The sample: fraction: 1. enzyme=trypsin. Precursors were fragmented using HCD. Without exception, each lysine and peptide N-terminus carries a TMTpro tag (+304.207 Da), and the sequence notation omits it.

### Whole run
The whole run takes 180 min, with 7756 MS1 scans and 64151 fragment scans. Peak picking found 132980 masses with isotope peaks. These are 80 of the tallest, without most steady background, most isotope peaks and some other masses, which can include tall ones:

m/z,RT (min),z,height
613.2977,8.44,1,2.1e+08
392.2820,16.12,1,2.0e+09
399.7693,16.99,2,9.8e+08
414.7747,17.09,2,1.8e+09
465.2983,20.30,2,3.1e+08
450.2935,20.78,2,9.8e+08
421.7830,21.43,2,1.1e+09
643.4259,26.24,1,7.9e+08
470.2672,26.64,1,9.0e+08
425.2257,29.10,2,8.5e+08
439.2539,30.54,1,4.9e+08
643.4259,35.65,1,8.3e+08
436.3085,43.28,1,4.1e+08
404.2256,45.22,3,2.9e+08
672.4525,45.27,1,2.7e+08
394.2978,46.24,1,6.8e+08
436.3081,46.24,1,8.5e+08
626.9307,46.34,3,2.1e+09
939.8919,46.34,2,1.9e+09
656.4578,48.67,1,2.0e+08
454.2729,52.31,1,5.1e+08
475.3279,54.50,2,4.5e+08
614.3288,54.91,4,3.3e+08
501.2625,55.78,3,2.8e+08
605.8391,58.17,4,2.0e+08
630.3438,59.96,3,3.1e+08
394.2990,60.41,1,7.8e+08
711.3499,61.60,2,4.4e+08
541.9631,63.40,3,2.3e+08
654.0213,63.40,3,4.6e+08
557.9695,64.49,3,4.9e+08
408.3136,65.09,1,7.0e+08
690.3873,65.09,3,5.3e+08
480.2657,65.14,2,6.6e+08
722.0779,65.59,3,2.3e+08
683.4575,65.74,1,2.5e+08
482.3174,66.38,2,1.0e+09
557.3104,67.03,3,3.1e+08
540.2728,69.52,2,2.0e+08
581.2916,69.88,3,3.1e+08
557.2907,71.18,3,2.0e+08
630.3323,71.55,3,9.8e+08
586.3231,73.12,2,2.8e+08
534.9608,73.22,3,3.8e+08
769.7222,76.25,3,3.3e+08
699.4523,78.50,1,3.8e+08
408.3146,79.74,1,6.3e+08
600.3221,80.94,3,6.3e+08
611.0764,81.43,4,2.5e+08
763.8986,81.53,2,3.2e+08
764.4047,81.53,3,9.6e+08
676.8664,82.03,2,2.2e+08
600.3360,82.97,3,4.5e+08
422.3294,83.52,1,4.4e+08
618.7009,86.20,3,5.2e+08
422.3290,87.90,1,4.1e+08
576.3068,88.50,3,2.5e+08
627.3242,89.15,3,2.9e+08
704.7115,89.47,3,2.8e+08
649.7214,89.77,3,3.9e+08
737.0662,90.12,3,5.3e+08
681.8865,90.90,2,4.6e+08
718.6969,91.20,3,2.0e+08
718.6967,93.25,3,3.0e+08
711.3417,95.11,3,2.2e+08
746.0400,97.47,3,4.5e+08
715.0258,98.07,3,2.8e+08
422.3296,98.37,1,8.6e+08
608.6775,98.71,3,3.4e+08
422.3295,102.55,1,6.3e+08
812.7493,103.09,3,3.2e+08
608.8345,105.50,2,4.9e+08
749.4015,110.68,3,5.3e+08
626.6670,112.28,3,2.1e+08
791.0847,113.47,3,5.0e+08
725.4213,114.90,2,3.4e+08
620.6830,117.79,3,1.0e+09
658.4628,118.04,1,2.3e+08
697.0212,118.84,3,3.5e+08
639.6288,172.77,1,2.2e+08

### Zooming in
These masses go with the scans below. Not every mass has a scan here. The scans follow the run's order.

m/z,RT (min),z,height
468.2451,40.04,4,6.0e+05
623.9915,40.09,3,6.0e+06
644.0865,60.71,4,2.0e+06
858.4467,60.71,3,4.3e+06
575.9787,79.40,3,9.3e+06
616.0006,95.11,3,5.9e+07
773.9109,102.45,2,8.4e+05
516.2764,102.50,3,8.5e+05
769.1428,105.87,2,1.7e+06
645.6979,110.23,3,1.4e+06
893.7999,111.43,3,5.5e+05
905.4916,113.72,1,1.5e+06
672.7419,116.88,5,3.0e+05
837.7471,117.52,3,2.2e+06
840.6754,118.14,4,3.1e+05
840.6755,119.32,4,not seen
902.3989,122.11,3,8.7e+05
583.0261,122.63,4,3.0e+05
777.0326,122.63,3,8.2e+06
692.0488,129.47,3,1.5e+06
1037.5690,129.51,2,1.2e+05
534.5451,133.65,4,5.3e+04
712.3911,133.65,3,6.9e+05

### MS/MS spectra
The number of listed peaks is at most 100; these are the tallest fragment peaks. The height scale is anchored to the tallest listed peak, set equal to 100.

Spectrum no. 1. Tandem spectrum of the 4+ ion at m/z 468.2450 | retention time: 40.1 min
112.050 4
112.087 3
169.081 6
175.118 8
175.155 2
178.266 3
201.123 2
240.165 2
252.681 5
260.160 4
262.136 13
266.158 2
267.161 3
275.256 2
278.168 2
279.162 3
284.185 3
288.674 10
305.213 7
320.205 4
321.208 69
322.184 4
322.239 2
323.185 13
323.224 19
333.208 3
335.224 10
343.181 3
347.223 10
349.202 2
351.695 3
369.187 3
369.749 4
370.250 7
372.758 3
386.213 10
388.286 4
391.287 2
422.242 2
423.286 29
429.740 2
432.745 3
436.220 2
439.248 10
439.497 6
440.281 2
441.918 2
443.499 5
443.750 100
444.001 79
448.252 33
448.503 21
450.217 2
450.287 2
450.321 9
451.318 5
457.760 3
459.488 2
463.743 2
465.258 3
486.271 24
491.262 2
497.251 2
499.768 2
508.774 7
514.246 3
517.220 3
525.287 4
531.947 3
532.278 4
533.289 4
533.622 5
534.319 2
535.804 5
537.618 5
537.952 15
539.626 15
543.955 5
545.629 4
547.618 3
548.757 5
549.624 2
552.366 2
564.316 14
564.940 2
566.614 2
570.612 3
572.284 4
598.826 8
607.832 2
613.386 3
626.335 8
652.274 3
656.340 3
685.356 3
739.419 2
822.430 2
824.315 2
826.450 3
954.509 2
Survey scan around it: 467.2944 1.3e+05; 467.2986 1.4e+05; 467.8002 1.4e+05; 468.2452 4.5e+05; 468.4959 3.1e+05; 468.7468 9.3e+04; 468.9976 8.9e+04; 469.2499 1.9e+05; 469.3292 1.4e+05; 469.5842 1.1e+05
Fragment annotation: 112.087 = R-NH3 immonium; 175.118 = y(1); 288.674 = b(2)++; 305.213 = tag ion; 322.184 = y(5)++; 323.185 = b(3)-H3PO4++; 351.695 = b(4)-H3PO4++; 369.187 = y(3)-NH3; 386.213 = y(3); 422.242 = y(7)++; 429.740 = b(6)-H3PO4++; 443.750 = precursor-H3PO4++++; 444.001 = precursor-H3PO4++++ isotope; 450.217 = b(5)++; 457.760 = y(8)++; 463.743 = precursor-H2O++++; 465.258 = b(7)-H3PO4++; 486.271 = y(9)++; 508.774 = b(8)-H3PO4++; 514.246 = b(7)++; 525.287 = y(4)-NH3; 535.804 = y(10)++; 548.757 = b(8)-H2O++; 564.316 = y(11)++; 598.826 = y(12)-H3PO4++; 626.335 = y(5)-NH3; 656.340 = y(13)-H3PO4++; 739.419 = y(6)-NH3; 826.450 = y(7)-NH3; 954.509 = y(9)-NH3
ID: RDS(+79.97)GVGASLTRPNR
Est. probability: 0.99

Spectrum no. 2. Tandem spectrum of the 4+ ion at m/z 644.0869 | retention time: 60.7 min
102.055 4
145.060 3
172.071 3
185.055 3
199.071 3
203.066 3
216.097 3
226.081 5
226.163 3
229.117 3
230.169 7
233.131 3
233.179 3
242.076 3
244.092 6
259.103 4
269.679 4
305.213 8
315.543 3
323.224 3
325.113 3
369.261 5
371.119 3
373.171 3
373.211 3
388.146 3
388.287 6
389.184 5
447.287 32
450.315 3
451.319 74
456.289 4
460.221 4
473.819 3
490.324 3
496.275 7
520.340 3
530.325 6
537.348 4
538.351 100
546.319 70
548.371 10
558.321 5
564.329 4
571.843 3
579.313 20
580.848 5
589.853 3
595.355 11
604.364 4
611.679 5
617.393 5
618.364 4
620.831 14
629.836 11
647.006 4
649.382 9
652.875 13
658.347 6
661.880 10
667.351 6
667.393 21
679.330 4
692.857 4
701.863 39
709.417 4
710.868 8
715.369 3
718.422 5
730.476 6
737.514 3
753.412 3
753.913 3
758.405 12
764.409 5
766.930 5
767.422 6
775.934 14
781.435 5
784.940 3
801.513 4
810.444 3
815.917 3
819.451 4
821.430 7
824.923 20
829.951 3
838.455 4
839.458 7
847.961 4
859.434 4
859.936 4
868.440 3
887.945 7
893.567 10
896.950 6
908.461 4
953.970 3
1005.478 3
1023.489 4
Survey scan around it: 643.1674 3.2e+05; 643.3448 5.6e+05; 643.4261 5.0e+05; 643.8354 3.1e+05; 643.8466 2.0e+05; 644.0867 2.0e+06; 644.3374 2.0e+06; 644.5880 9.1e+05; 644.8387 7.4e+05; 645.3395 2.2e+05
Fragment annotation: 102.055 = E immonium; 145.060 = internal-GS; 172.071 = internal-GN; 185.055 = internal-DS-H2O; 203.066 = internal-DS; 216.097 = internal-NE-CO; 226.081 = internal-NE-H2O; 226.163 = y(1)++; 229.117 = internal-LD; 244.092 = internal-NE; 259.103 = internal-SGN; 269.679 = y(2)++; 305.213 = tag ion; 369.261 = b(1)++; 373.171 = internal-GSLD; 388.146 = internal-SGNE; 447.287 = b(3)-H3PO4++; 451.319 = y(1); 496.275 = b(3)++; 520.340 = y(2)-H2O; 538.351 = y(2); 579.313 = b(5)-H2O++; 589.853 = b(6)-H3PO4++; 618.364 = b(7)-H3PO4++; 629.836 = b(6)-H2O++; 649.382 = y(3)-H2O; 658.347 = b(7)-H2O++; 661.880 = b(8)-H3PO4++; 667.351 = b(7)++; 667.393 = y(3); 701.863 = b(8)-H2O++; 710.868 = b(8)++; 718.422 = b(9)-H3PO4++; 737.514 = b(1); 758.405 = b(9)-H2O++; 764.409 = y(4)-NH3; 775.934 = b(10)-H3PO4++; 781.435 = y(4); 815.917 = b(10)-H2O++; 819.451 = b(11)-H3PO4++; 821.430 = y(5)-NH3; 824.923 = b(10)++; 838.455 = y(5); 847.961 = b(12)-H3PO4++; 859.434 = b(11)-H2O++; 859.936 = b(11)-H2O++ isotope; 868.440 = b(11)++; 887.945 = b(12)-H2O++; 893.567 = b(3)-H3PO4; 896.950 = b(12)++; 908.461 = y(6)-NH3; 953.970 = b(13)++; 1023.489 = y(7)-NH3
ID: KSS(+79.97)PSTGSLDSGNESK
Est. probability: 0.85
Other contenders: KS(+79.97)SPSTGSLDSGNESK [0.10]
The site of the modification is ambiguous.

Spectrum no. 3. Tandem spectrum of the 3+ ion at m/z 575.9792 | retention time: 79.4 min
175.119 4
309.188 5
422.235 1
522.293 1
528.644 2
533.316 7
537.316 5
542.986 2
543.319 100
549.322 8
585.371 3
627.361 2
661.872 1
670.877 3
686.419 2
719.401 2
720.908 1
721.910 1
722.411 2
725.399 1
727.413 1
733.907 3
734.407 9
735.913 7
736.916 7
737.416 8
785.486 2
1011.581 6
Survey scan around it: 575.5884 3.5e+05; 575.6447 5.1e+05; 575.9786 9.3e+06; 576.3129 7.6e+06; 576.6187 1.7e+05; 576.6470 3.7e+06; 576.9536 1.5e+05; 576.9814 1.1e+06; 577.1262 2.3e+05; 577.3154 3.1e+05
Fragment annotation: 175.119 = y(1); 309.188 = b(3)-H3PO4++; 422.235 = b(5)-H3PO4++; 522.293 = b(7)-H3PO4++; 543.319 = precursor-H3PO4+++; 585.371 = y(5); 627.361 = b(9)-H3PO4++; 670.877 = b(10)-H3PO4++; 686.419 = y(6); 727.413 = b(11)-H3PO4++; 785.486 = y(7); 1011.581 = y(9)
ID: SS(+79.97)RPEVTPISLR
Est. probability: 0.50
Other contenders: S(+79.97)SRPEVTPISLR [0.50]
The site of the modification is ambiguous.

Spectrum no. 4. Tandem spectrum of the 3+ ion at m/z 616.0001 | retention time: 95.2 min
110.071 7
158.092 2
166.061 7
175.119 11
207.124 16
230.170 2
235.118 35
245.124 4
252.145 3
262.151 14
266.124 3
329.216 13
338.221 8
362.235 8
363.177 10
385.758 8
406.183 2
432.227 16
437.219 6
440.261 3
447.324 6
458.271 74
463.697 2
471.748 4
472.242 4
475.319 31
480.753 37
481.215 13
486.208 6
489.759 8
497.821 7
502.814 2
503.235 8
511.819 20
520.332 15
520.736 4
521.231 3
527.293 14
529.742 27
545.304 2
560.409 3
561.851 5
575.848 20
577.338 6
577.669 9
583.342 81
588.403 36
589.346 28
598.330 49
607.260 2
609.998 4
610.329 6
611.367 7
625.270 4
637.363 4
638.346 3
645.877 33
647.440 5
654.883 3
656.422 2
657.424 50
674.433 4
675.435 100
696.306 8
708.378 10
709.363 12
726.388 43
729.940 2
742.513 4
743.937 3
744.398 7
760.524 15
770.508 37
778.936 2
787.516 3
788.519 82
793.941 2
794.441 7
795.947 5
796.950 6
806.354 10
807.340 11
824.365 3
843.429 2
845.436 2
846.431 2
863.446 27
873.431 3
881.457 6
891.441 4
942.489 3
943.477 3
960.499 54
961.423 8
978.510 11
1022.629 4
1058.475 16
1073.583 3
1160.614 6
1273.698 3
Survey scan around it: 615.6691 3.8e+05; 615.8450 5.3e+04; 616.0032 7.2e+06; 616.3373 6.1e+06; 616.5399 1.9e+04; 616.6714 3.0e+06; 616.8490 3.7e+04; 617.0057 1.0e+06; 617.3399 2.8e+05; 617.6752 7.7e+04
Fragment annotation: 110.071 = H immonium; 158.092 = y(1)-NH3; 175.119 = y(1); 207.124 = internal-PH-CO; 235.118 = internal-PH; 245.124 = y(2)-NH3; 262.151 = y(2); 266.124 = internal-HQ; 362.235 = b(1); 363.177 = internal-PHQ; 432.227 = y(8)-H3PO4++; 440.261 = y(4)-H2O; 447.324 = a(2); 458.271 = y(4); 475.319 = b(2); 480.753 = y(9)-H3PO4++; 481.215 = y(8)++; 502.814 = b(7)-H2O++; 511.819 = b(7)++; 520.736 = y(9)-H2O++; 521.231 = y(9)-NH3++; 527.293 = y(5)-H3PO4; 529.742 = y(9)++; 560.409 = a(3); 575.848 = b(8)++; 583.342 = precursor-H3PO4+++; 588.403 = b(3); 598.330 = y(6)-H3PO4; 607.260 = y(5)-H2O; 609.998 = precursor-H2O+++; 610.329 = precursor-NH3+++; 611.367 = b(9)++; 625.270 = y(5); 645.877 = b(10)-H3PO4++; 647.440 = a(4); 657.424 = b(4)-H2O; 675.435 = b(4); 696.306 = y(6); 726.388 = y(7)-H3PO4; 743.937 = b(12)-H3PO4++; 760.524 = a(5); 770.508 = b(5)-H2O; 788.519 = b(5); 806.354 = y(7)-H2O; 807.340 = y(7)-NH3; 824.365 = y(7); 863.446 = y(8)-H3PO4; 960.499 = y(9)-H3PO4; 961.423 = y(8); 1022.629 = b(7); 1058.475 = y(9); 1073.583 = y(10)-H3PO4; 1160.614 = y(11)-H3PO4; 1273.698 = y(12)-H3PO4
ID: GILSLPHQAS(+79.97)PVSR
Est. probability: 0.99

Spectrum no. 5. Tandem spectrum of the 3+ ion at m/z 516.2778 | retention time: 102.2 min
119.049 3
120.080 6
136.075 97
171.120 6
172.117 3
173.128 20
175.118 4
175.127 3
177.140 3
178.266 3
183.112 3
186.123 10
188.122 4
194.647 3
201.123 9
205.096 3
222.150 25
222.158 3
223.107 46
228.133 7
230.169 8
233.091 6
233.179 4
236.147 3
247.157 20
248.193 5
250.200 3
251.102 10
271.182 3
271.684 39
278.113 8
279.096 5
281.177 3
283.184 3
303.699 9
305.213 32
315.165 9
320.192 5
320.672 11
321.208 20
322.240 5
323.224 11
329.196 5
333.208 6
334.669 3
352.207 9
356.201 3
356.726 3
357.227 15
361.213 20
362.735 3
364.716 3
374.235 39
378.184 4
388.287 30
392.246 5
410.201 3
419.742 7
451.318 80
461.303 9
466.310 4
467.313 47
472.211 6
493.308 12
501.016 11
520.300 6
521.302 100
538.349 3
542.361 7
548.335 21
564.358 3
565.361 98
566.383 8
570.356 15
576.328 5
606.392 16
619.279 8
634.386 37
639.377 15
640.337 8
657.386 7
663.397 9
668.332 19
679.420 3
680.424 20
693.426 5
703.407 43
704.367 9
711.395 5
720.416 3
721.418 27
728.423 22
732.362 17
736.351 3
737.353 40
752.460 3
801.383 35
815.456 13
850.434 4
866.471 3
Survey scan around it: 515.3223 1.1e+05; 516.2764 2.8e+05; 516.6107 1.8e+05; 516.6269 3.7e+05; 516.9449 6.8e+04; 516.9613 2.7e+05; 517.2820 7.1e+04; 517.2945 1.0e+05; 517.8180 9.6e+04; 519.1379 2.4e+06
Fragment annotation: 120.080 = F immonium; 136.075 = Y immonium; 173.128 = internal-LS-CO; 183.112 = internal-LS-H2O; 201.123 = internal-LS; 223.107 = internal-SY-CO; 233.091 = internal-SY-H2O; 251.102 = internal-SY; 278.113 = internal-YN; 283.184 = y(2)++; 305.213 = tag ion; 356.201 = y(3)-NH3++; 364.716 = y(3)++; 451.318 = y(1); 472.211 = b(1); 521.302 = b(2)-H3PO4; 548.335 = y(2)-NH3; 565.361 = y(2); 619.279 = b(2); 634.386 = b(3)-H3PO4; 704.367 = a(3); 711.395 = y(3)-NH3; 721.418 = b(4)-H3PO4; 728.423 = y(3); 732.362 = b(3); 801.383 = b(4)-H2O; 815.456 = y(4)
ID: S(+79.97)FLSYNK
Est. probability: 0.99

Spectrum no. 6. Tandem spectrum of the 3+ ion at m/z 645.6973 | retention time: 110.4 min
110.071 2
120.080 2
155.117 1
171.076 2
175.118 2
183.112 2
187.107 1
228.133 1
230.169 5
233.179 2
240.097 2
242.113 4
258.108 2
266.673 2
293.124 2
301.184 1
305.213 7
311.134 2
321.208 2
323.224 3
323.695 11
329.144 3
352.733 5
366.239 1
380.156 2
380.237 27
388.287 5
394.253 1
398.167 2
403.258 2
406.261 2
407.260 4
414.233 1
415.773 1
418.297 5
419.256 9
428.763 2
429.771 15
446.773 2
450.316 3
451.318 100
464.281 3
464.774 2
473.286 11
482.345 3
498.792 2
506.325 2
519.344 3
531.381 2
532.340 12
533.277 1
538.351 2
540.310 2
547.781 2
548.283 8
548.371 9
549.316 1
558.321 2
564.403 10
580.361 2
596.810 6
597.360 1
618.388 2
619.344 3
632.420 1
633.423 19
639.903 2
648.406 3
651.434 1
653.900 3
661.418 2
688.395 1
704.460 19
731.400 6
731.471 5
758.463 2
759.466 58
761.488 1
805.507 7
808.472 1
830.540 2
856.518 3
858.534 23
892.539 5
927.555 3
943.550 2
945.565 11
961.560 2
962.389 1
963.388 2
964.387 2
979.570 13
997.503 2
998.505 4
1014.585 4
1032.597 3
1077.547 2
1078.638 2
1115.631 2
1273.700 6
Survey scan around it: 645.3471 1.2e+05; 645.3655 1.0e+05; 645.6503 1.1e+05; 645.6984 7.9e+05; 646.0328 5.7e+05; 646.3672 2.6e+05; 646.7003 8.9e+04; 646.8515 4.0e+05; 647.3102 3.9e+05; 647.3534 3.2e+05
Fragment annotation: 187.107 = internal-VS; 228.133 = internal-LN; 305.213 = tag ion; 352.733 = y(4)-H3PO4++; 403.258 = y(5)-H3PO4++; 414.233 = internal-NLVS; 419.256 = b(1); 446.773 = y(6)-H3PO4++; 451.318 = y(1); 532.340 = b(2); 564.403 = y(2); 618.388 = a(3); 633.423 = y(3)-H3PO4; 704.460 = y(4)-H3PO4; 731.400 = y(3); 731.471 = a(4); 759.466 = b(4); 805.507 = y(5)-H3PO4; 830.540 = a(5); 858.534 = b(5); 892.539 = y(6)-H3PO4; 927.555 = b(6)-H2O; 945.565 = b(6); 979.570 = y(7)-H3PO4; 1014.585 = b(7)-H2O; 1032.597 = b(7); 1077.547 = y(7); 1078.638 = y(8)-H3PO4; 1115.631 = b(8)-H2O; 1273.700 = b(10)-H3PO4
ID: NLNLVSSTAS(+79.97)IK
Est. probability: 0.98

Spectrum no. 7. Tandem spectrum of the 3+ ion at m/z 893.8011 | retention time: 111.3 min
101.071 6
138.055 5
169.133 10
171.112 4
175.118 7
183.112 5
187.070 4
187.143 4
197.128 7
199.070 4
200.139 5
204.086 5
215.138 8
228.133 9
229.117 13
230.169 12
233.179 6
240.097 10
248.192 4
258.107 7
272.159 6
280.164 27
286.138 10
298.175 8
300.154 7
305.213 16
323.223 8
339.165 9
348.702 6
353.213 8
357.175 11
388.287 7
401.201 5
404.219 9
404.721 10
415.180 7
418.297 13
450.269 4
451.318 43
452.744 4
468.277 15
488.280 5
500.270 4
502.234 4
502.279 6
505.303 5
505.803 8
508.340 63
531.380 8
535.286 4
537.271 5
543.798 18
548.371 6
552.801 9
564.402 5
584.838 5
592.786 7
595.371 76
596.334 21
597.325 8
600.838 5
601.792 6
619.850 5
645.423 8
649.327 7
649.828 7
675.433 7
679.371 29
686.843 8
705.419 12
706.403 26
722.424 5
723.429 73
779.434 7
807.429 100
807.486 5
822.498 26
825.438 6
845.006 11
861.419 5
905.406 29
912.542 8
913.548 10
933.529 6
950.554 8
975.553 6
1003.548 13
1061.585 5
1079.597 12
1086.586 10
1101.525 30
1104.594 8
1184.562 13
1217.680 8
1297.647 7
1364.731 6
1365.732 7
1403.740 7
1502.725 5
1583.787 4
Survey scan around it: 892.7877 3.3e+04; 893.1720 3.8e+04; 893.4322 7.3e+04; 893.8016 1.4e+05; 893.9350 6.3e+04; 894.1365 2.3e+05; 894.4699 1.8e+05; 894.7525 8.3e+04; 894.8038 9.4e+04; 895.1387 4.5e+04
Fragment annotation: 101.071 = Q immonium; 169.133 = internal-PV-CO; 171.112 = internal-LG; 187.070 = internal-GE; 187.143 = internal-TL-CO; 197.128 = internal-PV; 200.139 = internal-QV-CO; 215.138 = internal-TL; 228.133 = internal-QV; 229.117 = internal-EV; 240.097 = internal-EQ-H2O; 258.107 = internal-EQ; 272.159 = internal-TLG; 280.164 = internal-PVT-H2O; 286.138 = internal-GEV; 298.175 = internal-PVT; 300.154 = internal-LGE; 305.213 = tag ion; 339.165 = internal-VEQ-H2O; 353.213 = y(4)-H2O++; 357.175 = internal-VEQ; 401.201 = internal-TLGE; 415.180 = internal-GEVE; 451.318 = y(1); 468.277 = b(1); 508.340 = y(2); 595.371 = y(3); 596.334 = b(2); 597.325 = internal-PVTLGE; 679.371 = b(3)-H3PO4; 705.419 = y(4)-H2O; 706.403 = y(4)-NH3; 723.429 = y(4); 807.429 = b(4)-H3PO4; 822.498 = y(5); 905.406 = b(4); 933.529 = y(6)-NH3; 950.554 = y(6); 1003.548 = b(6)-H3PO4; 1061.585 = y(7)-H2O; 1079.597 = y(7); 1101.525 = b(6); 1104.594 = b(7)-H3PO4; 1184.562 = b(7)-H2O; 1217.680 = b(8)-H3PO4; 1297.647 = b(8)-H2O; 1364.731 = y(10); 1365.732 = y(10) isotope; 1403.740 = b(10)-H3PO4
ID: YQT(+79.97)QPVTLGEVEQVQSGK
Est. probability: 0.99

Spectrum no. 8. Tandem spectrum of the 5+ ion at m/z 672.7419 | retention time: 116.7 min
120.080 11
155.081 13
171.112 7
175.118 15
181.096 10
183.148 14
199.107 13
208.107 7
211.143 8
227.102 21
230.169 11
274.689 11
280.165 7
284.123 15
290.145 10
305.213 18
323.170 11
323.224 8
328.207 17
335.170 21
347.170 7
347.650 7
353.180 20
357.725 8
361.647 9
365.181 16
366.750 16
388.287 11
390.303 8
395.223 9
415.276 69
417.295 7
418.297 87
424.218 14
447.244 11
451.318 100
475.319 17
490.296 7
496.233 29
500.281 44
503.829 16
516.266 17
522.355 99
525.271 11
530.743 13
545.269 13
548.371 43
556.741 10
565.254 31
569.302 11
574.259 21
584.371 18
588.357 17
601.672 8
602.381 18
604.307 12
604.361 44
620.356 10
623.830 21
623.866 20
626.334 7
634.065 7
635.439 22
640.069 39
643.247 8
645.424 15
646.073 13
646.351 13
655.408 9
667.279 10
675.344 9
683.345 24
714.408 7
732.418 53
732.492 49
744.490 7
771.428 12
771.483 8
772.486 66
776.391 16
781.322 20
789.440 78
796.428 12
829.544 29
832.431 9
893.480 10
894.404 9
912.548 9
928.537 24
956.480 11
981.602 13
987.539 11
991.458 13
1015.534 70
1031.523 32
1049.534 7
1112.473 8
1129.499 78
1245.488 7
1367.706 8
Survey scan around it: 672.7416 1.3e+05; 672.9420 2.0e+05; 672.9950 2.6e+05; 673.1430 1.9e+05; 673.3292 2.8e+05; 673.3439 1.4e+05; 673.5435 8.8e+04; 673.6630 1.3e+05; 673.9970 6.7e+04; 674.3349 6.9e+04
Fragment annotation: 284.123 = internal-GPE; 305.213 = tag ion; 323.170 = internal-PPQ; 353.180 = internal-PGPT; 366.750 = y(4)++; 390.303 = a(1); 415.276 = y(5)++; 418.297 = b(1); 424.218 = internal-TPPQ; 451.318 = y(1); 475.319 = b(2); 522.355 = y(2); 604.361 = b(3); 635.439 = y(3); 646.351 = y(9)++; 714.408 = b(4)-H2O; 732.418 = b(4); 732.492 = y(4); 771.428 = b(5)-H2O; 789.440 = b(5); 829.544 = y(5); 987.539 = a(7); 1015.534 = b(7); 1367.706 = b(11)
ID: LGEQGPEPGPTPPQTPT(+79.97)PPST(+79.97)PPLAK
Est. probability: 0.20
Other contenders: LGEQGPEPGPTPPQT(+79.97)PTPPST(+79.97)PPLAK [0.15]; LGEQGPEPGPTPPQT(+79.97)PT(+79.97)PPSTPPLAK [0.15]; LGEQGPEPGPTPPQTPT(+79.97)PPS(+79.97)TPPLAK [0.15]
The site of the modification is ambiguous.

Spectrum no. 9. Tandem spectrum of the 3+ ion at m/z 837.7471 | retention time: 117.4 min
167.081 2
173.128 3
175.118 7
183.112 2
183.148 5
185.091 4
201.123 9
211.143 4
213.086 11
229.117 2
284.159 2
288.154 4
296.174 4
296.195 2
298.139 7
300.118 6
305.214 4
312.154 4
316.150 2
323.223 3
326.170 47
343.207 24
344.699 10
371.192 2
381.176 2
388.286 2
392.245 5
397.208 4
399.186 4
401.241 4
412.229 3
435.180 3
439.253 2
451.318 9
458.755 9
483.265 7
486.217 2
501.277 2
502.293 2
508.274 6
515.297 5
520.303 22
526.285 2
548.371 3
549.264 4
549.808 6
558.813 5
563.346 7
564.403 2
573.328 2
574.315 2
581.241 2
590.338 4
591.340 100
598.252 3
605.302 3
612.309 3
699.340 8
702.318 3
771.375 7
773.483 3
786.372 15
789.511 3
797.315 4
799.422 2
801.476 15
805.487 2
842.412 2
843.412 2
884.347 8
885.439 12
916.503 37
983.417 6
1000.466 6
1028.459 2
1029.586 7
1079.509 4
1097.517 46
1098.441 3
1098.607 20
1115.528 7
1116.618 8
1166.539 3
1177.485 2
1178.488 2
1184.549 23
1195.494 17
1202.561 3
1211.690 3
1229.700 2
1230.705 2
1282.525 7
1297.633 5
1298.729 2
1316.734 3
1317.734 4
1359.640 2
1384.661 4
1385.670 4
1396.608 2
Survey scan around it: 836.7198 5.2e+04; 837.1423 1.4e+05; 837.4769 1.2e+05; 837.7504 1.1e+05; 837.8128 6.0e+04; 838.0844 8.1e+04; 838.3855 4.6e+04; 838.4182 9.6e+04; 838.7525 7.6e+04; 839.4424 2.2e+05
Fragment annotation: 167.081 = internal-SP-H2O; 173.128 = internal-LS-CO; 175.118 = y(1); 183.112 = internal-LS-H2O; 183.148 = internal-PL-CO; 185.091 = internal-SP; 201.123 = internal-LS; 211.143 = internal-PL; 213.086 = internal-PD; 229.117 = internal-LD; 288.154 = internal-SLS; 298.139 = internal-DLS-H2O; 300.118 = internal-SPD; 305.214 = tag ion; 312.154 = internal-PDV; 316.150 = internal-DLS; 326.170 = internal-PLD; 343.207 = y(3); 392.245 = b(1); 397.208 = internal-APLD; 399.186 = internal-SPDV; 412.229 = y(4)-H3PO4; 439.253 = internal-PLDL; 483.265 = y(5)-H3PO4; 486.217 = internal-PDVSS; 502.293 = b(2)-H2O; 520.303 = b(2); 526.285 = internal-PLDLS; 549.264 = y(11)-H3PO4++; 563.346 = a(3); 573.328 = b(3)-H2O; 574.315 = b(3)-NH3; 581.241 = y(5); 591.340 = b(3); 598.252 = y(11)++; 612.309 = y(6)-H3PO4; 699.340 = y(7)-H3PO4; 773.483 = a(5); 786.372 = y(8)-H3PO4; 797.315 = y(7); 801.476 = b(5); 884.347 = y(8); 885.439 = y(9)-H3PO4; 916.503 = b(6); 983.417 = y(9); 1000.466 = y(10)-H3PO4; 1029.586 = b(7); 1097.517 = y(11)-H3PO4; 1098.441 = y(10); 1098.607 = b(8)-H2O; 1116.618 = b(8); 1177.485 = y(11)-H2O; 1178.488 = y(11)-H2O isotope; 1184.549 = y(12)-H3PO4; 1195.494 = y(11); 1211.690 = b(9)-H2O; 1229.700 = b(9); 1230.705 = b(9) isotope; 1282.525 = y(12); 1297.633 = y(13)-H3PO4; 1298.729 = b(10)-H2O; 1316.734 = b(10); 1317.734 = b(10) isotope; 1384.661 = y(14)-H3PO4; 1385.670 = y(14)-H3PO4 isotope
ID: SQAPLDLSLSPDVSSEAS(+79.97)PAR
Est. probability: 0.98

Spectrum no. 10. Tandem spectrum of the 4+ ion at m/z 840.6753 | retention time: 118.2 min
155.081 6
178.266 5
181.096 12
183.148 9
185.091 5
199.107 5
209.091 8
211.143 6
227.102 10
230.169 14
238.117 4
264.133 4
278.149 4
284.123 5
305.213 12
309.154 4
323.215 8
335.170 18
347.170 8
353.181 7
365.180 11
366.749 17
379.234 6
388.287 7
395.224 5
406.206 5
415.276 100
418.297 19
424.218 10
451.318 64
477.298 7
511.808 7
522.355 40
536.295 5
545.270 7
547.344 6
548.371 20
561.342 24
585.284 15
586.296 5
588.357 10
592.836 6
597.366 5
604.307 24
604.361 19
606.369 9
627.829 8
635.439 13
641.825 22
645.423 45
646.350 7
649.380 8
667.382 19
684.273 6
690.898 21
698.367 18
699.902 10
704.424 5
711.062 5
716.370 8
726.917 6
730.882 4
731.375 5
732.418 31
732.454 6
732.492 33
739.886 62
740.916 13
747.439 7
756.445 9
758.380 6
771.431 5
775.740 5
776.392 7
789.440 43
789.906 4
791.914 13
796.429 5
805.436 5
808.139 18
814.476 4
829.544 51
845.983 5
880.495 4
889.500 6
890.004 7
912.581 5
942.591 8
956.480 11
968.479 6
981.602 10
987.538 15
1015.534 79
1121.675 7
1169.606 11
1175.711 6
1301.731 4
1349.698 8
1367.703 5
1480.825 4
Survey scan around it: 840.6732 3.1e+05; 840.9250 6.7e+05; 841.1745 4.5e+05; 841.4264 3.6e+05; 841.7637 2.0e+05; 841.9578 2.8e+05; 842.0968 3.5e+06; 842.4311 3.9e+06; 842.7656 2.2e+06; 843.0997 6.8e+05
Fragment annotation: 155.081 = internal-GP; 181.096 = internal-PT-H2O; 183.148 = internal-PL-CO; 185.091 = internal-PS; 199.107 = internal-PT; 209.091 = internal-PE-H2O; 211.143 = internal-PL; 227.102 = internal-PE; 284.123 = internal-GPE; 305.213 = tag ion; 353.181 = internal-PGPT; 366.749 = y(4)++; 379.234 = internal-PPLA; 415.276 = y(5)++; 418.297 = b(1); 424.218 = internal-TPPQ; 451.318 = y(1); 522.355 = y(2); 597.366 = y(9)-H3PO4++; 604.361 = b(3); 635.439 = y(3); 646.350 = y(9)++; 704.424 = a(4); 732.418 = b(4); 732.492 = y(4); 771.431 = b(5)-H2O; 789.440 = b(5); 829.544 = y(5); 912.581 = y(6)-H3PO4; 987.538 = a(7); 1015.534 = b(7); 1169.606 = b(9); 1349.698 = b(11)-H2O; 1367.703 = b(11)
ID: LGEQGPEPGPTPPQTPT(+79.97)PPST(+79.97)PPLAK
Est. probability: 0.35
Other contenders: LGEQGPEPGPTPPQT(+79.97)PTPPST(+79.97)PPLAK [0.25]; LGEQGPEPGPTPPQT(+79.97)PT(+79.97)PPSTPPLAK [0.10]; LGEQGPEPGPTPPQTPT(+79.97)PPS(+79.97)TPPLAK [0.05]
The site of the modification is ambiguous.

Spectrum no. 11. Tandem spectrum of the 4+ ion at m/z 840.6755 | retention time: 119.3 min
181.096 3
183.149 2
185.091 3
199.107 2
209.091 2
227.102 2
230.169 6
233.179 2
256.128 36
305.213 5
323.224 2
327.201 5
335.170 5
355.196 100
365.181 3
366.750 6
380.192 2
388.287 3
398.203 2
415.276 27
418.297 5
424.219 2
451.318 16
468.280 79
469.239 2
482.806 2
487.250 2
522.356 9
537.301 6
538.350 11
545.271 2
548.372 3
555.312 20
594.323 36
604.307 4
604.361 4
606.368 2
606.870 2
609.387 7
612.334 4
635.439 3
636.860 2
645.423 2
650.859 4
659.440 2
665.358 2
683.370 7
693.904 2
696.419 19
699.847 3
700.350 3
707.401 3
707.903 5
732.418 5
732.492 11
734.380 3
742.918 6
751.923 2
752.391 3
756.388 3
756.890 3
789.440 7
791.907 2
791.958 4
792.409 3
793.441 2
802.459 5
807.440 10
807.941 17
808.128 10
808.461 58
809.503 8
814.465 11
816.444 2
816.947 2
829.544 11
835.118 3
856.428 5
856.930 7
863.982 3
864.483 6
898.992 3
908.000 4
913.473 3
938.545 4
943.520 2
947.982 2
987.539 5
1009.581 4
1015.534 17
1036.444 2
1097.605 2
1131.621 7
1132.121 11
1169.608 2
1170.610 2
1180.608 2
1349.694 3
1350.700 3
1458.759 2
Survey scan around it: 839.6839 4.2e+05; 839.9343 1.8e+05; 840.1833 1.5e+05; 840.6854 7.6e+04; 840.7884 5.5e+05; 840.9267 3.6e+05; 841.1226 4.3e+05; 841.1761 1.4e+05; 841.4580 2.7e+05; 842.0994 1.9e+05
Fragment annotation: 305.213 = tag ion; 366.750 = y(4)++; 415.276 = y(5)++; 418.297 = b(1); 451.318 = y(1); 522.356 = y(2); 604.361 = b(3); 606.368 = y(9)++; 606.870 = y(9)++ isotope; 635.439 = y(3); 696.419 = y(11)-H3PO4++; 732.418 = b(4); 732.492 = y(4); 789.440 = b(5); 829.544 = y(5); 987.539 = a(7); 1015.534 = b(7); 1169.608 = b(9); 1170.610 = b(9) isotope; 1349.694 = b(11)-H3PO4; 1350.700 = b(11)-H3PO4 isotope
ID: LGEQGPEPGPT(+79.97)PPQTPT(+79.97)PPSTPPLAK
Est. probability: 0.40
Other contenders: LGEQGPEPGPTPPQT(+79.97)PT(+79.97)PPSTPPLAK [0.35]; LGEQGPEPGPT(+79.97)PPQT(+79.97)PTPPSTPPLAK [0.10]
The site of the modification is ambiguous.

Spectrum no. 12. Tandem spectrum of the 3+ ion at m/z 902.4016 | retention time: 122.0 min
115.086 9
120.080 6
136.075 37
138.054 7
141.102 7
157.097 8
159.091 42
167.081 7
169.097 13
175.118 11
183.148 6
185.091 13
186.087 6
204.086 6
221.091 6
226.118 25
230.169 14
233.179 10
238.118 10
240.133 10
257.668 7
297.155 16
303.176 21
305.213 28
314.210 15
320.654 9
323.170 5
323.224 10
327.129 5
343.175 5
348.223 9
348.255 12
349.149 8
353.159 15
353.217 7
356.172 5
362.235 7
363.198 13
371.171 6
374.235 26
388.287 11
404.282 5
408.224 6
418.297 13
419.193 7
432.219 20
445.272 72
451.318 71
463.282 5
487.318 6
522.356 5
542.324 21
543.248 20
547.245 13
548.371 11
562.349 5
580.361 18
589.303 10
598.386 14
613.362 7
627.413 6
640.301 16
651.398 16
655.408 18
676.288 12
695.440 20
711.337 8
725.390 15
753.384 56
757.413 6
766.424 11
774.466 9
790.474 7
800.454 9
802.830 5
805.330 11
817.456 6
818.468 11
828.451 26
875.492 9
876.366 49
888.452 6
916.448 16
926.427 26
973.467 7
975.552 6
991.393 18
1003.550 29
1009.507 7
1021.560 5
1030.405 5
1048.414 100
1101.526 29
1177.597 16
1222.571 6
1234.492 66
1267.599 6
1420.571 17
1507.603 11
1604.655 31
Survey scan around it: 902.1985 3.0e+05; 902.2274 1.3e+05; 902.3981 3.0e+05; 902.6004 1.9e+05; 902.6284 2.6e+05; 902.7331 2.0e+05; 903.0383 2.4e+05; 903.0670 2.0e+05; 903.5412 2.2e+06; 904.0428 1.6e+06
Fragment annotation: 136.075 = Y immonium; 157.097 = internal-PS-CO; 159.091 = W immonium; 167.081 = internal-PS-H2O; 175.118 = y(1); 185.091 = internal-PS; 186.087 = internal-GQ; 221.091 = internal-YG; 226.118 = internal-QP; 303.176 = y(2); 305.213 = tag ion; 349.149 = internal-YGQ; 353.159 = internal-PSW-H2O; 362.235 = b(1); 371.171 = internal-PSW; 432.219 = y(3); 445.272 = b(2)-H3PO4; 542.324 = b(3)-H3PO4; 543.248 = b(2); 547.245 = y(4); 640.301 = b(3); 655.408 = b(4)-H3PO4; 676.288 = y(5); 725.390 = a(4); 753.384 = b(4); 802.830 = y(13)++; 805.330 = y(6); 818.468 = b(5)-H3PO4; 875.492 = b(6)-H3PO4; 876.366 = y(7); 888.452 = a(5); 916.448 = b(5); 973.467 = b(6); 991.393 = y(8); 1003.550 = b(7)-H3PO4; 1030.405 = y(9)-H2O; 1048.414 = y(9); 1101.526 = b(7); 1234.492 = y(10); 1267.599 = b(9)-H2O; 1420.571 = y(11); 1507.603 = y(12); 1604.655 = y(13)
ID: GT(+79.97)PLYGQPSWWGDAEEDEQR
Est. probability: 0.99

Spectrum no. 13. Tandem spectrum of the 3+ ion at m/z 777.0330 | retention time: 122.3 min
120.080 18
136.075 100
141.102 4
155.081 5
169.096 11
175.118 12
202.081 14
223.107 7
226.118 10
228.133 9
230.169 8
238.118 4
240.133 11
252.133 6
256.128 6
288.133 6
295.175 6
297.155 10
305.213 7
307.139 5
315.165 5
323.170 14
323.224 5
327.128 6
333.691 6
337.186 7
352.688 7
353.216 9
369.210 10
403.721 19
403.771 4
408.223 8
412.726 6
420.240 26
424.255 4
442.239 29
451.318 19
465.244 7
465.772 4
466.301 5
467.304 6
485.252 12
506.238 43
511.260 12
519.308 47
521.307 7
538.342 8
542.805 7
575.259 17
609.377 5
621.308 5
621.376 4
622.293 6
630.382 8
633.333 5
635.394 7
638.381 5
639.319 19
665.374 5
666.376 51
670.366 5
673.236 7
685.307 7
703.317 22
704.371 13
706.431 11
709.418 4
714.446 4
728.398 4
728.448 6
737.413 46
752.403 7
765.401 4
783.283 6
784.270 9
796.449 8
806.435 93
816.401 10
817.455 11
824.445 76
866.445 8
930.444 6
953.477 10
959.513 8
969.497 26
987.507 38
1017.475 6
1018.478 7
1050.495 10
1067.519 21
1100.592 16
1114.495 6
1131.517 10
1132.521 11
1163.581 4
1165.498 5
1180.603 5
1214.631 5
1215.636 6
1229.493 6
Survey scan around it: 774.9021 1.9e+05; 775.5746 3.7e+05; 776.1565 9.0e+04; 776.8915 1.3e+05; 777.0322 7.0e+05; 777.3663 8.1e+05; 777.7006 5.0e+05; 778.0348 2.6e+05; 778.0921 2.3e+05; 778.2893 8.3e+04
Fragment annotation: 120.080 = F immonium; 136.075 = Y immonium; 175.118 = y(1); 202.081 = internal-NS; 228.133 = internal-LN; 288.133 = y(5)-H3PO4++; 297.155 = internal-LNS-H2O; 305.213 = tag ion; 315.165 = internal-LNS; 420.240 = b(1); 442.239 = y(4)-CH4SO; 506.238 = y(4); 519.308 = b(2); 575.259 = y(5)-H3PO4; 638.381 = a(3); 666.376 = b(3); 673.236 = y(5); 703.317 = y(6)-H3PO4; 709.418 = a(4); 737.413 = b(4); 783.283 = y(6)-H2O; 784.270 = y(6)-NH3; 796.449 = a(5); 806.435 = b(5)-H2O; 816.401 = y(7)-H3PO4; 824.445 = b(5); 930.444 = y(8)-H3PO4; 959.513 = a(6); 969.497 = b(6)-H2O; 987.507 = b(6); 1017.475 = y(9)-H3PO4; 1018.478 = y(9)-H3PO4 isotope; 1100.592 = b(7); 1131.517 = y(10)-H3PO4; 1132.521 = y(10)-H3PO4 isotope; 1165.498 = y(10)-CH4SO; 1214.631 = b(8); 1215.636 = b(8) isotope; 1229.493 = y(10)
ID: DVFASYLNSNIQS(+79.97)PSM(+15.99)R
Est. probability: 0.98

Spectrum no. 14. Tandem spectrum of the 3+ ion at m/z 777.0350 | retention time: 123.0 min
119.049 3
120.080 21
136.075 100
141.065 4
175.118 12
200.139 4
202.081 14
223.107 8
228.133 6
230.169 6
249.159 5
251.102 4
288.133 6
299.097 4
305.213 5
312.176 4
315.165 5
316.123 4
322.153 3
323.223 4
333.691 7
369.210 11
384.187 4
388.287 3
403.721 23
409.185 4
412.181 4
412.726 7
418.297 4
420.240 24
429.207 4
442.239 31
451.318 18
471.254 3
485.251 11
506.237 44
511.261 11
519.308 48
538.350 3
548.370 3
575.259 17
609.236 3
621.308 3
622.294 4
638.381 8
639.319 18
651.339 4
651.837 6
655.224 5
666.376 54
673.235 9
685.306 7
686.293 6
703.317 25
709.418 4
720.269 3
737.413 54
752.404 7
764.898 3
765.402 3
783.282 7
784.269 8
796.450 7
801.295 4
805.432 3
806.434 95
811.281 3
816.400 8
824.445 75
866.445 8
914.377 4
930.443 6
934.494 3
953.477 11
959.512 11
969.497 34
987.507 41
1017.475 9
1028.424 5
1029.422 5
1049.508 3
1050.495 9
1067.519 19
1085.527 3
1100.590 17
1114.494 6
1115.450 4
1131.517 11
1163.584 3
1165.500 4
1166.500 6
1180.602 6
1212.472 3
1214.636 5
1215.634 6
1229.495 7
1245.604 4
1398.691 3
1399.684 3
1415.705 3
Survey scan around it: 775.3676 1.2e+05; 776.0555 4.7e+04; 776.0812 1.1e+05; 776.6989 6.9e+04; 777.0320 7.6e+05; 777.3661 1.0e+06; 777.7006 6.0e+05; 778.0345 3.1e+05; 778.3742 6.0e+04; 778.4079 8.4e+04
The same precursor as scan 13. Recurring here: that scan's b(5), b(6), b(7), b(8), y(1), y(4), y(5) and y(10).
Fragment annotation: 120.080 = F immonium; 136.075 = Y immonium; 175.118 = y(1); 200.139 = internal-LN-CO; 202.081 = internal-NS; 223.107 = internal-SY-CO; 228.133 = internal-LN; 251.102 = internal-SY; 288.133 = y(5)-H3PO4++; 305.213 = tag ion; 315.165 = internal-LNS; 316.123 = internal-NSN; 322.153 = y(2); 409.185 = y(3); 420.240 = b(1); 429.207 = internal-LNSN; 442.239 = y(4)-CH4SO; 506.237 = y(4); 519.308 = b(2); 575.259 = y(5)-H3PO4; 609.236 = y(5)-CH4SO; 638.381 = a(3); 655.224 = y(5)-H2O; 666.376 = b(3); 673.235 = y(5); 703.317 = y(6)-H3PO4; 709.418 = a(4); 737.413 = b(4); 783.282 = y(6)-H2O; 784.269 = y(6)-NH3; 796.450 = a(5); 801.295 = y(6); 806.434 = b(5)-H2O; 816.400 = y(7)-H3PO4; 824.445 = b(5); 914.377 = y(7); 930.443 = y(8)-H3PO4; 959.512 = a(6); 969.497 = b(6)-H2O; 987.507 = b(6); 1017.475 = y(9)-H3PO4; 1028.424 = y(8); 1029.422 = y(8) isotope; 1100.590 = b(7); 1115.450 = y(9); 1131.517 = y(10)-H3PO4; 1165.500 = y(10)-CH4SO; 1212.472 = y(10)-NH3; 1214.636 = b(8); 1215.634 = b(8) isotope; 1229.495 = y(10); 1398.691 = b(10)-NH3; 1399.684 = b(10)-NH3 isotope; 1415.705 = b(10)
ID: DVFASYLNSNIQS(+79.97)PSM(+15.99)R
Est. probability: 0.99

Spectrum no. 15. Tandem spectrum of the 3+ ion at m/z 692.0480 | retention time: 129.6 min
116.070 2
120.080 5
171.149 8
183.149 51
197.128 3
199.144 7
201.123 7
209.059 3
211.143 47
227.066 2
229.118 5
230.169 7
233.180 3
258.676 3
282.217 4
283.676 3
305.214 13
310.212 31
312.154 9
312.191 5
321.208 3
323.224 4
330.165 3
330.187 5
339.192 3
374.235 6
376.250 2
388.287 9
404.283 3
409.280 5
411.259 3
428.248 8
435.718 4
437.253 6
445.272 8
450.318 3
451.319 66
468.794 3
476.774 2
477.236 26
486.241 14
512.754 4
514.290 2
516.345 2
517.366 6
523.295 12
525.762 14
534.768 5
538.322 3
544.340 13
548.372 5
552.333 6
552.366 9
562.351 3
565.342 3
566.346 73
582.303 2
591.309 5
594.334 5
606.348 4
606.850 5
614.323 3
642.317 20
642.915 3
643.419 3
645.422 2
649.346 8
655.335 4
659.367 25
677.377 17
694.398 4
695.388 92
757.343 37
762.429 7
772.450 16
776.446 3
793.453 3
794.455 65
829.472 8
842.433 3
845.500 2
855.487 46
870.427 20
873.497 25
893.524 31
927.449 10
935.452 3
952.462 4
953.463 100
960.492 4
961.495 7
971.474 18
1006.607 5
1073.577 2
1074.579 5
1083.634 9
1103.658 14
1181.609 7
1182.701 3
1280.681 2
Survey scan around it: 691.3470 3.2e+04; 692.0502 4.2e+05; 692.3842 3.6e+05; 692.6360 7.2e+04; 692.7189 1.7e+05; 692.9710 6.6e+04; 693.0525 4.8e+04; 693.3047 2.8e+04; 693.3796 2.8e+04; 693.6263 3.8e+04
Fragment annotation: 171.149 = internal-VV-CO; 183.149 = internal-PI-CO; 199.144 = internal-VV; 201.123 = internal-DL-CO; 211.143 = internal-PI; 229.118 = internal-DL; 283.676 = y(2)++; 305.214 = tag ion; 310.212 = internal-PIV; 312.154 = internal-DLT-H2O; 312.191 = internal-LTP; 330.165 = internal-DLT; 339.192 = y(3)-H2O++; 409.280 = internal-PIVV; 411.259 = internal-TPIV; 445.272 = b(2)-H3PO4; 451.319 = y(1); 538.322 = internal-PIVVE; 544.340 = b(3)-H3PO4; 552.333 = y(7)++; 566.346 = y(2); 614.323 = a(3); 642.317 = b(3); 659.367 = b(4)-H3PO4; 677.377 = y(3)-H2O; 695.388 = y(3); 757.343 = b(4); 772.450 = b(5)-H3PO4; 776.446 = y(4)-H2O; 793.453 = y(12)-NH3++; 794.455 = y(4); 842.433 = a(5); 870.427 = b(5); 873.497 = b(6)-H3PO4; 893.524 = y(5); 953.463 = b(6)-H2O; 971.474 = b(6); 1006.607 = y(6); 1083.634 = b(8)-H3PO4; 1103.658 = y(7); 1181.609 = b(8); 1182.701 = b(9)-H3PO4; 1280.681 = b(9)
ID: S(+79.97)AVDLTPIVVEDK
Est. probability: 0.98

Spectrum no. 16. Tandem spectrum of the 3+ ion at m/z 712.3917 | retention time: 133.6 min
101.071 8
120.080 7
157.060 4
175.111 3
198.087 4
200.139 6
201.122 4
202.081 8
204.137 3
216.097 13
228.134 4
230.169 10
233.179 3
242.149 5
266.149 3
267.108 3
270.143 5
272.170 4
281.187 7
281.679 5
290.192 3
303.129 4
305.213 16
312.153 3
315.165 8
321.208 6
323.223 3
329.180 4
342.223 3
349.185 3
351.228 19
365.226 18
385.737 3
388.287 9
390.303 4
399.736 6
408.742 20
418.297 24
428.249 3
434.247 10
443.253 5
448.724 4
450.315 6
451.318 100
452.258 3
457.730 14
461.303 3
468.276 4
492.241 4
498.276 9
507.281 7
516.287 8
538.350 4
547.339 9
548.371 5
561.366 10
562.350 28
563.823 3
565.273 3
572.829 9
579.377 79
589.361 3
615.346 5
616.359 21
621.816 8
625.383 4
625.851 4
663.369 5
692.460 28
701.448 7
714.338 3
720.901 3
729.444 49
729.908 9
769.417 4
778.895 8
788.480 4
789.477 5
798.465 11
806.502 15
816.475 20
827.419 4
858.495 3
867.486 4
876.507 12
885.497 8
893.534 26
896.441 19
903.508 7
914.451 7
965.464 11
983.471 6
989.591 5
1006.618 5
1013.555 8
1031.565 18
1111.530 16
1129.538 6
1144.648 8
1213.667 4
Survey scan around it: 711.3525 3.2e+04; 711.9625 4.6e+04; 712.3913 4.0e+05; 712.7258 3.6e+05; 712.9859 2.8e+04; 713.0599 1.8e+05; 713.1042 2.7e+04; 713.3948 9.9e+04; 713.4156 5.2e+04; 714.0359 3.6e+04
Fragment annotation: 101.071 = Q immonium; 198.087 = internal-SQ-H2O; 200.139 = internal-NL-CO; 201.122 = internal-LS; 202.081 = internal-SN; 216.097 = internal-SQ; 228.134 = internal-NL; 242.149 = internal-QL; 281.679 = y(2)-NH3++; 290.192 = y(2)++; 303.129 = internal-SSQ; 305.213 = tag ion; 315.165 = internal-LSN; 329.180 = internal-SQL; 390.303 = a(1); 418.297 = b(1); 428.249 = internal-LSNL; 451.318 = y(1); 547.339 = b(2); 561.366 = y(2)-H2O; 562.350 = y(2)-NH3; 579.377 = y(2); 616.359 = b(3)-H3PO4; 692.460 = y(3); 714.338 = b(3); 729.444 = b(4)-H3PO4; 789.477 = y(4)-NH3; 806.502 = y(4); 816.475 = b(5)-H3PO4; 827.419 = b(4); 876.507 = y(5)-NH3; 893.534 = y(5); 896.441 = b(5)-H2O; 903.508 = b(6)-H3PO4; 914.451 = b(5); 983.471 = b(6)-H2O; 989.591 = y(6)-NH3; 1006.618 = y(6); 1031.565 = b(7)-H3PO4; 1111.530 = b(7)-H2O; 1129.538 = b(7); 1144.648 = b(8)-H3PO4
ID: IES(+79.97)LSSQLSNLQK
Est. probability: 0.99

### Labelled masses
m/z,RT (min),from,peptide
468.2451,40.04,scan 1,RDS(+79.97)GVGASLTRPNR
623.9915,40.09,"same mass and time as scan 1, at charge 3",RDS(+79.97)GVGASLTRPNR
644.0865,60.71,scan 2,KSS(+79.97)PSTGSLDSGNESK (site uncertain)
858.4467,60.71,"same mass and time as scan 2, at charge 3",KSS(+79.97)PSTGSLDSGNESK (site uncertain)
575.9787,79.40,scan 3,SS(+79.97)RPEVTPISLR (site uncertain)
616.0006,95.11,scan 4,GILSLPHQAS(+79.97)PVSR
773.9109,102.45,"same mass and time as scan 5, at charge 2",S(+79.97)FLSYNK
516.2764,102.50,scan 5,S(+79.97)FLSYNK
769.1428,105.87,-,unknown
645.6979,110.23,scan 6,NLNLVSSTAS(+79.97)IK
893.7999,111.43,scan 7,YQT(+79.97)QPVTLGEVEQVQSGK
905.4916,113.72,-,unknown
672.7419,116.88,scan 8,LGEQGPEPGPTPPQTPT(+79.97)PPST(+79.97)PPLAK (only a guess)
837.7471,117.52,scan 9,SQAPLDLSLSPDVSSEAS(+79.97)PAR
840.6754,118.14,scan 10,LGEQGPEPGPTPPQTPT(+79.97)PPST(+79.97)PPLAK (only a guess)
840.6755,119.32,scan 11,LGEQGPEPGPT(+79.97)PPQTPT(+79.97)PPSTPPLAK (site uncertain)
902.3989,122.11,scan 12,GT(+79.97)PLYGQPSWWGDAEEDEQR
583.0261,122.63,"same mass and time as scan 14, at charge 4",DVFASYLNSNIQS(+79.97)PSM(+15.99)R
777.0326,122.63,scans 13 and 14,DVFASYLNSNIQS(+79.97)PSM(+15.99)R
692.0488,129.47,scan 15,S(+79.97)AVDLTPIVVEDK
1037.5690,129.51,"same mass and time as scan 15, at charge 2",S(+79.97)AVDLTPIVVEDK
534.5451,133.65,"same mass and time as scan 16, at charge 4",IES(+79.97)LSSQLSNLQK
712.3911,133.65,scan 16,IES(+79.97)LSSQLSNLQK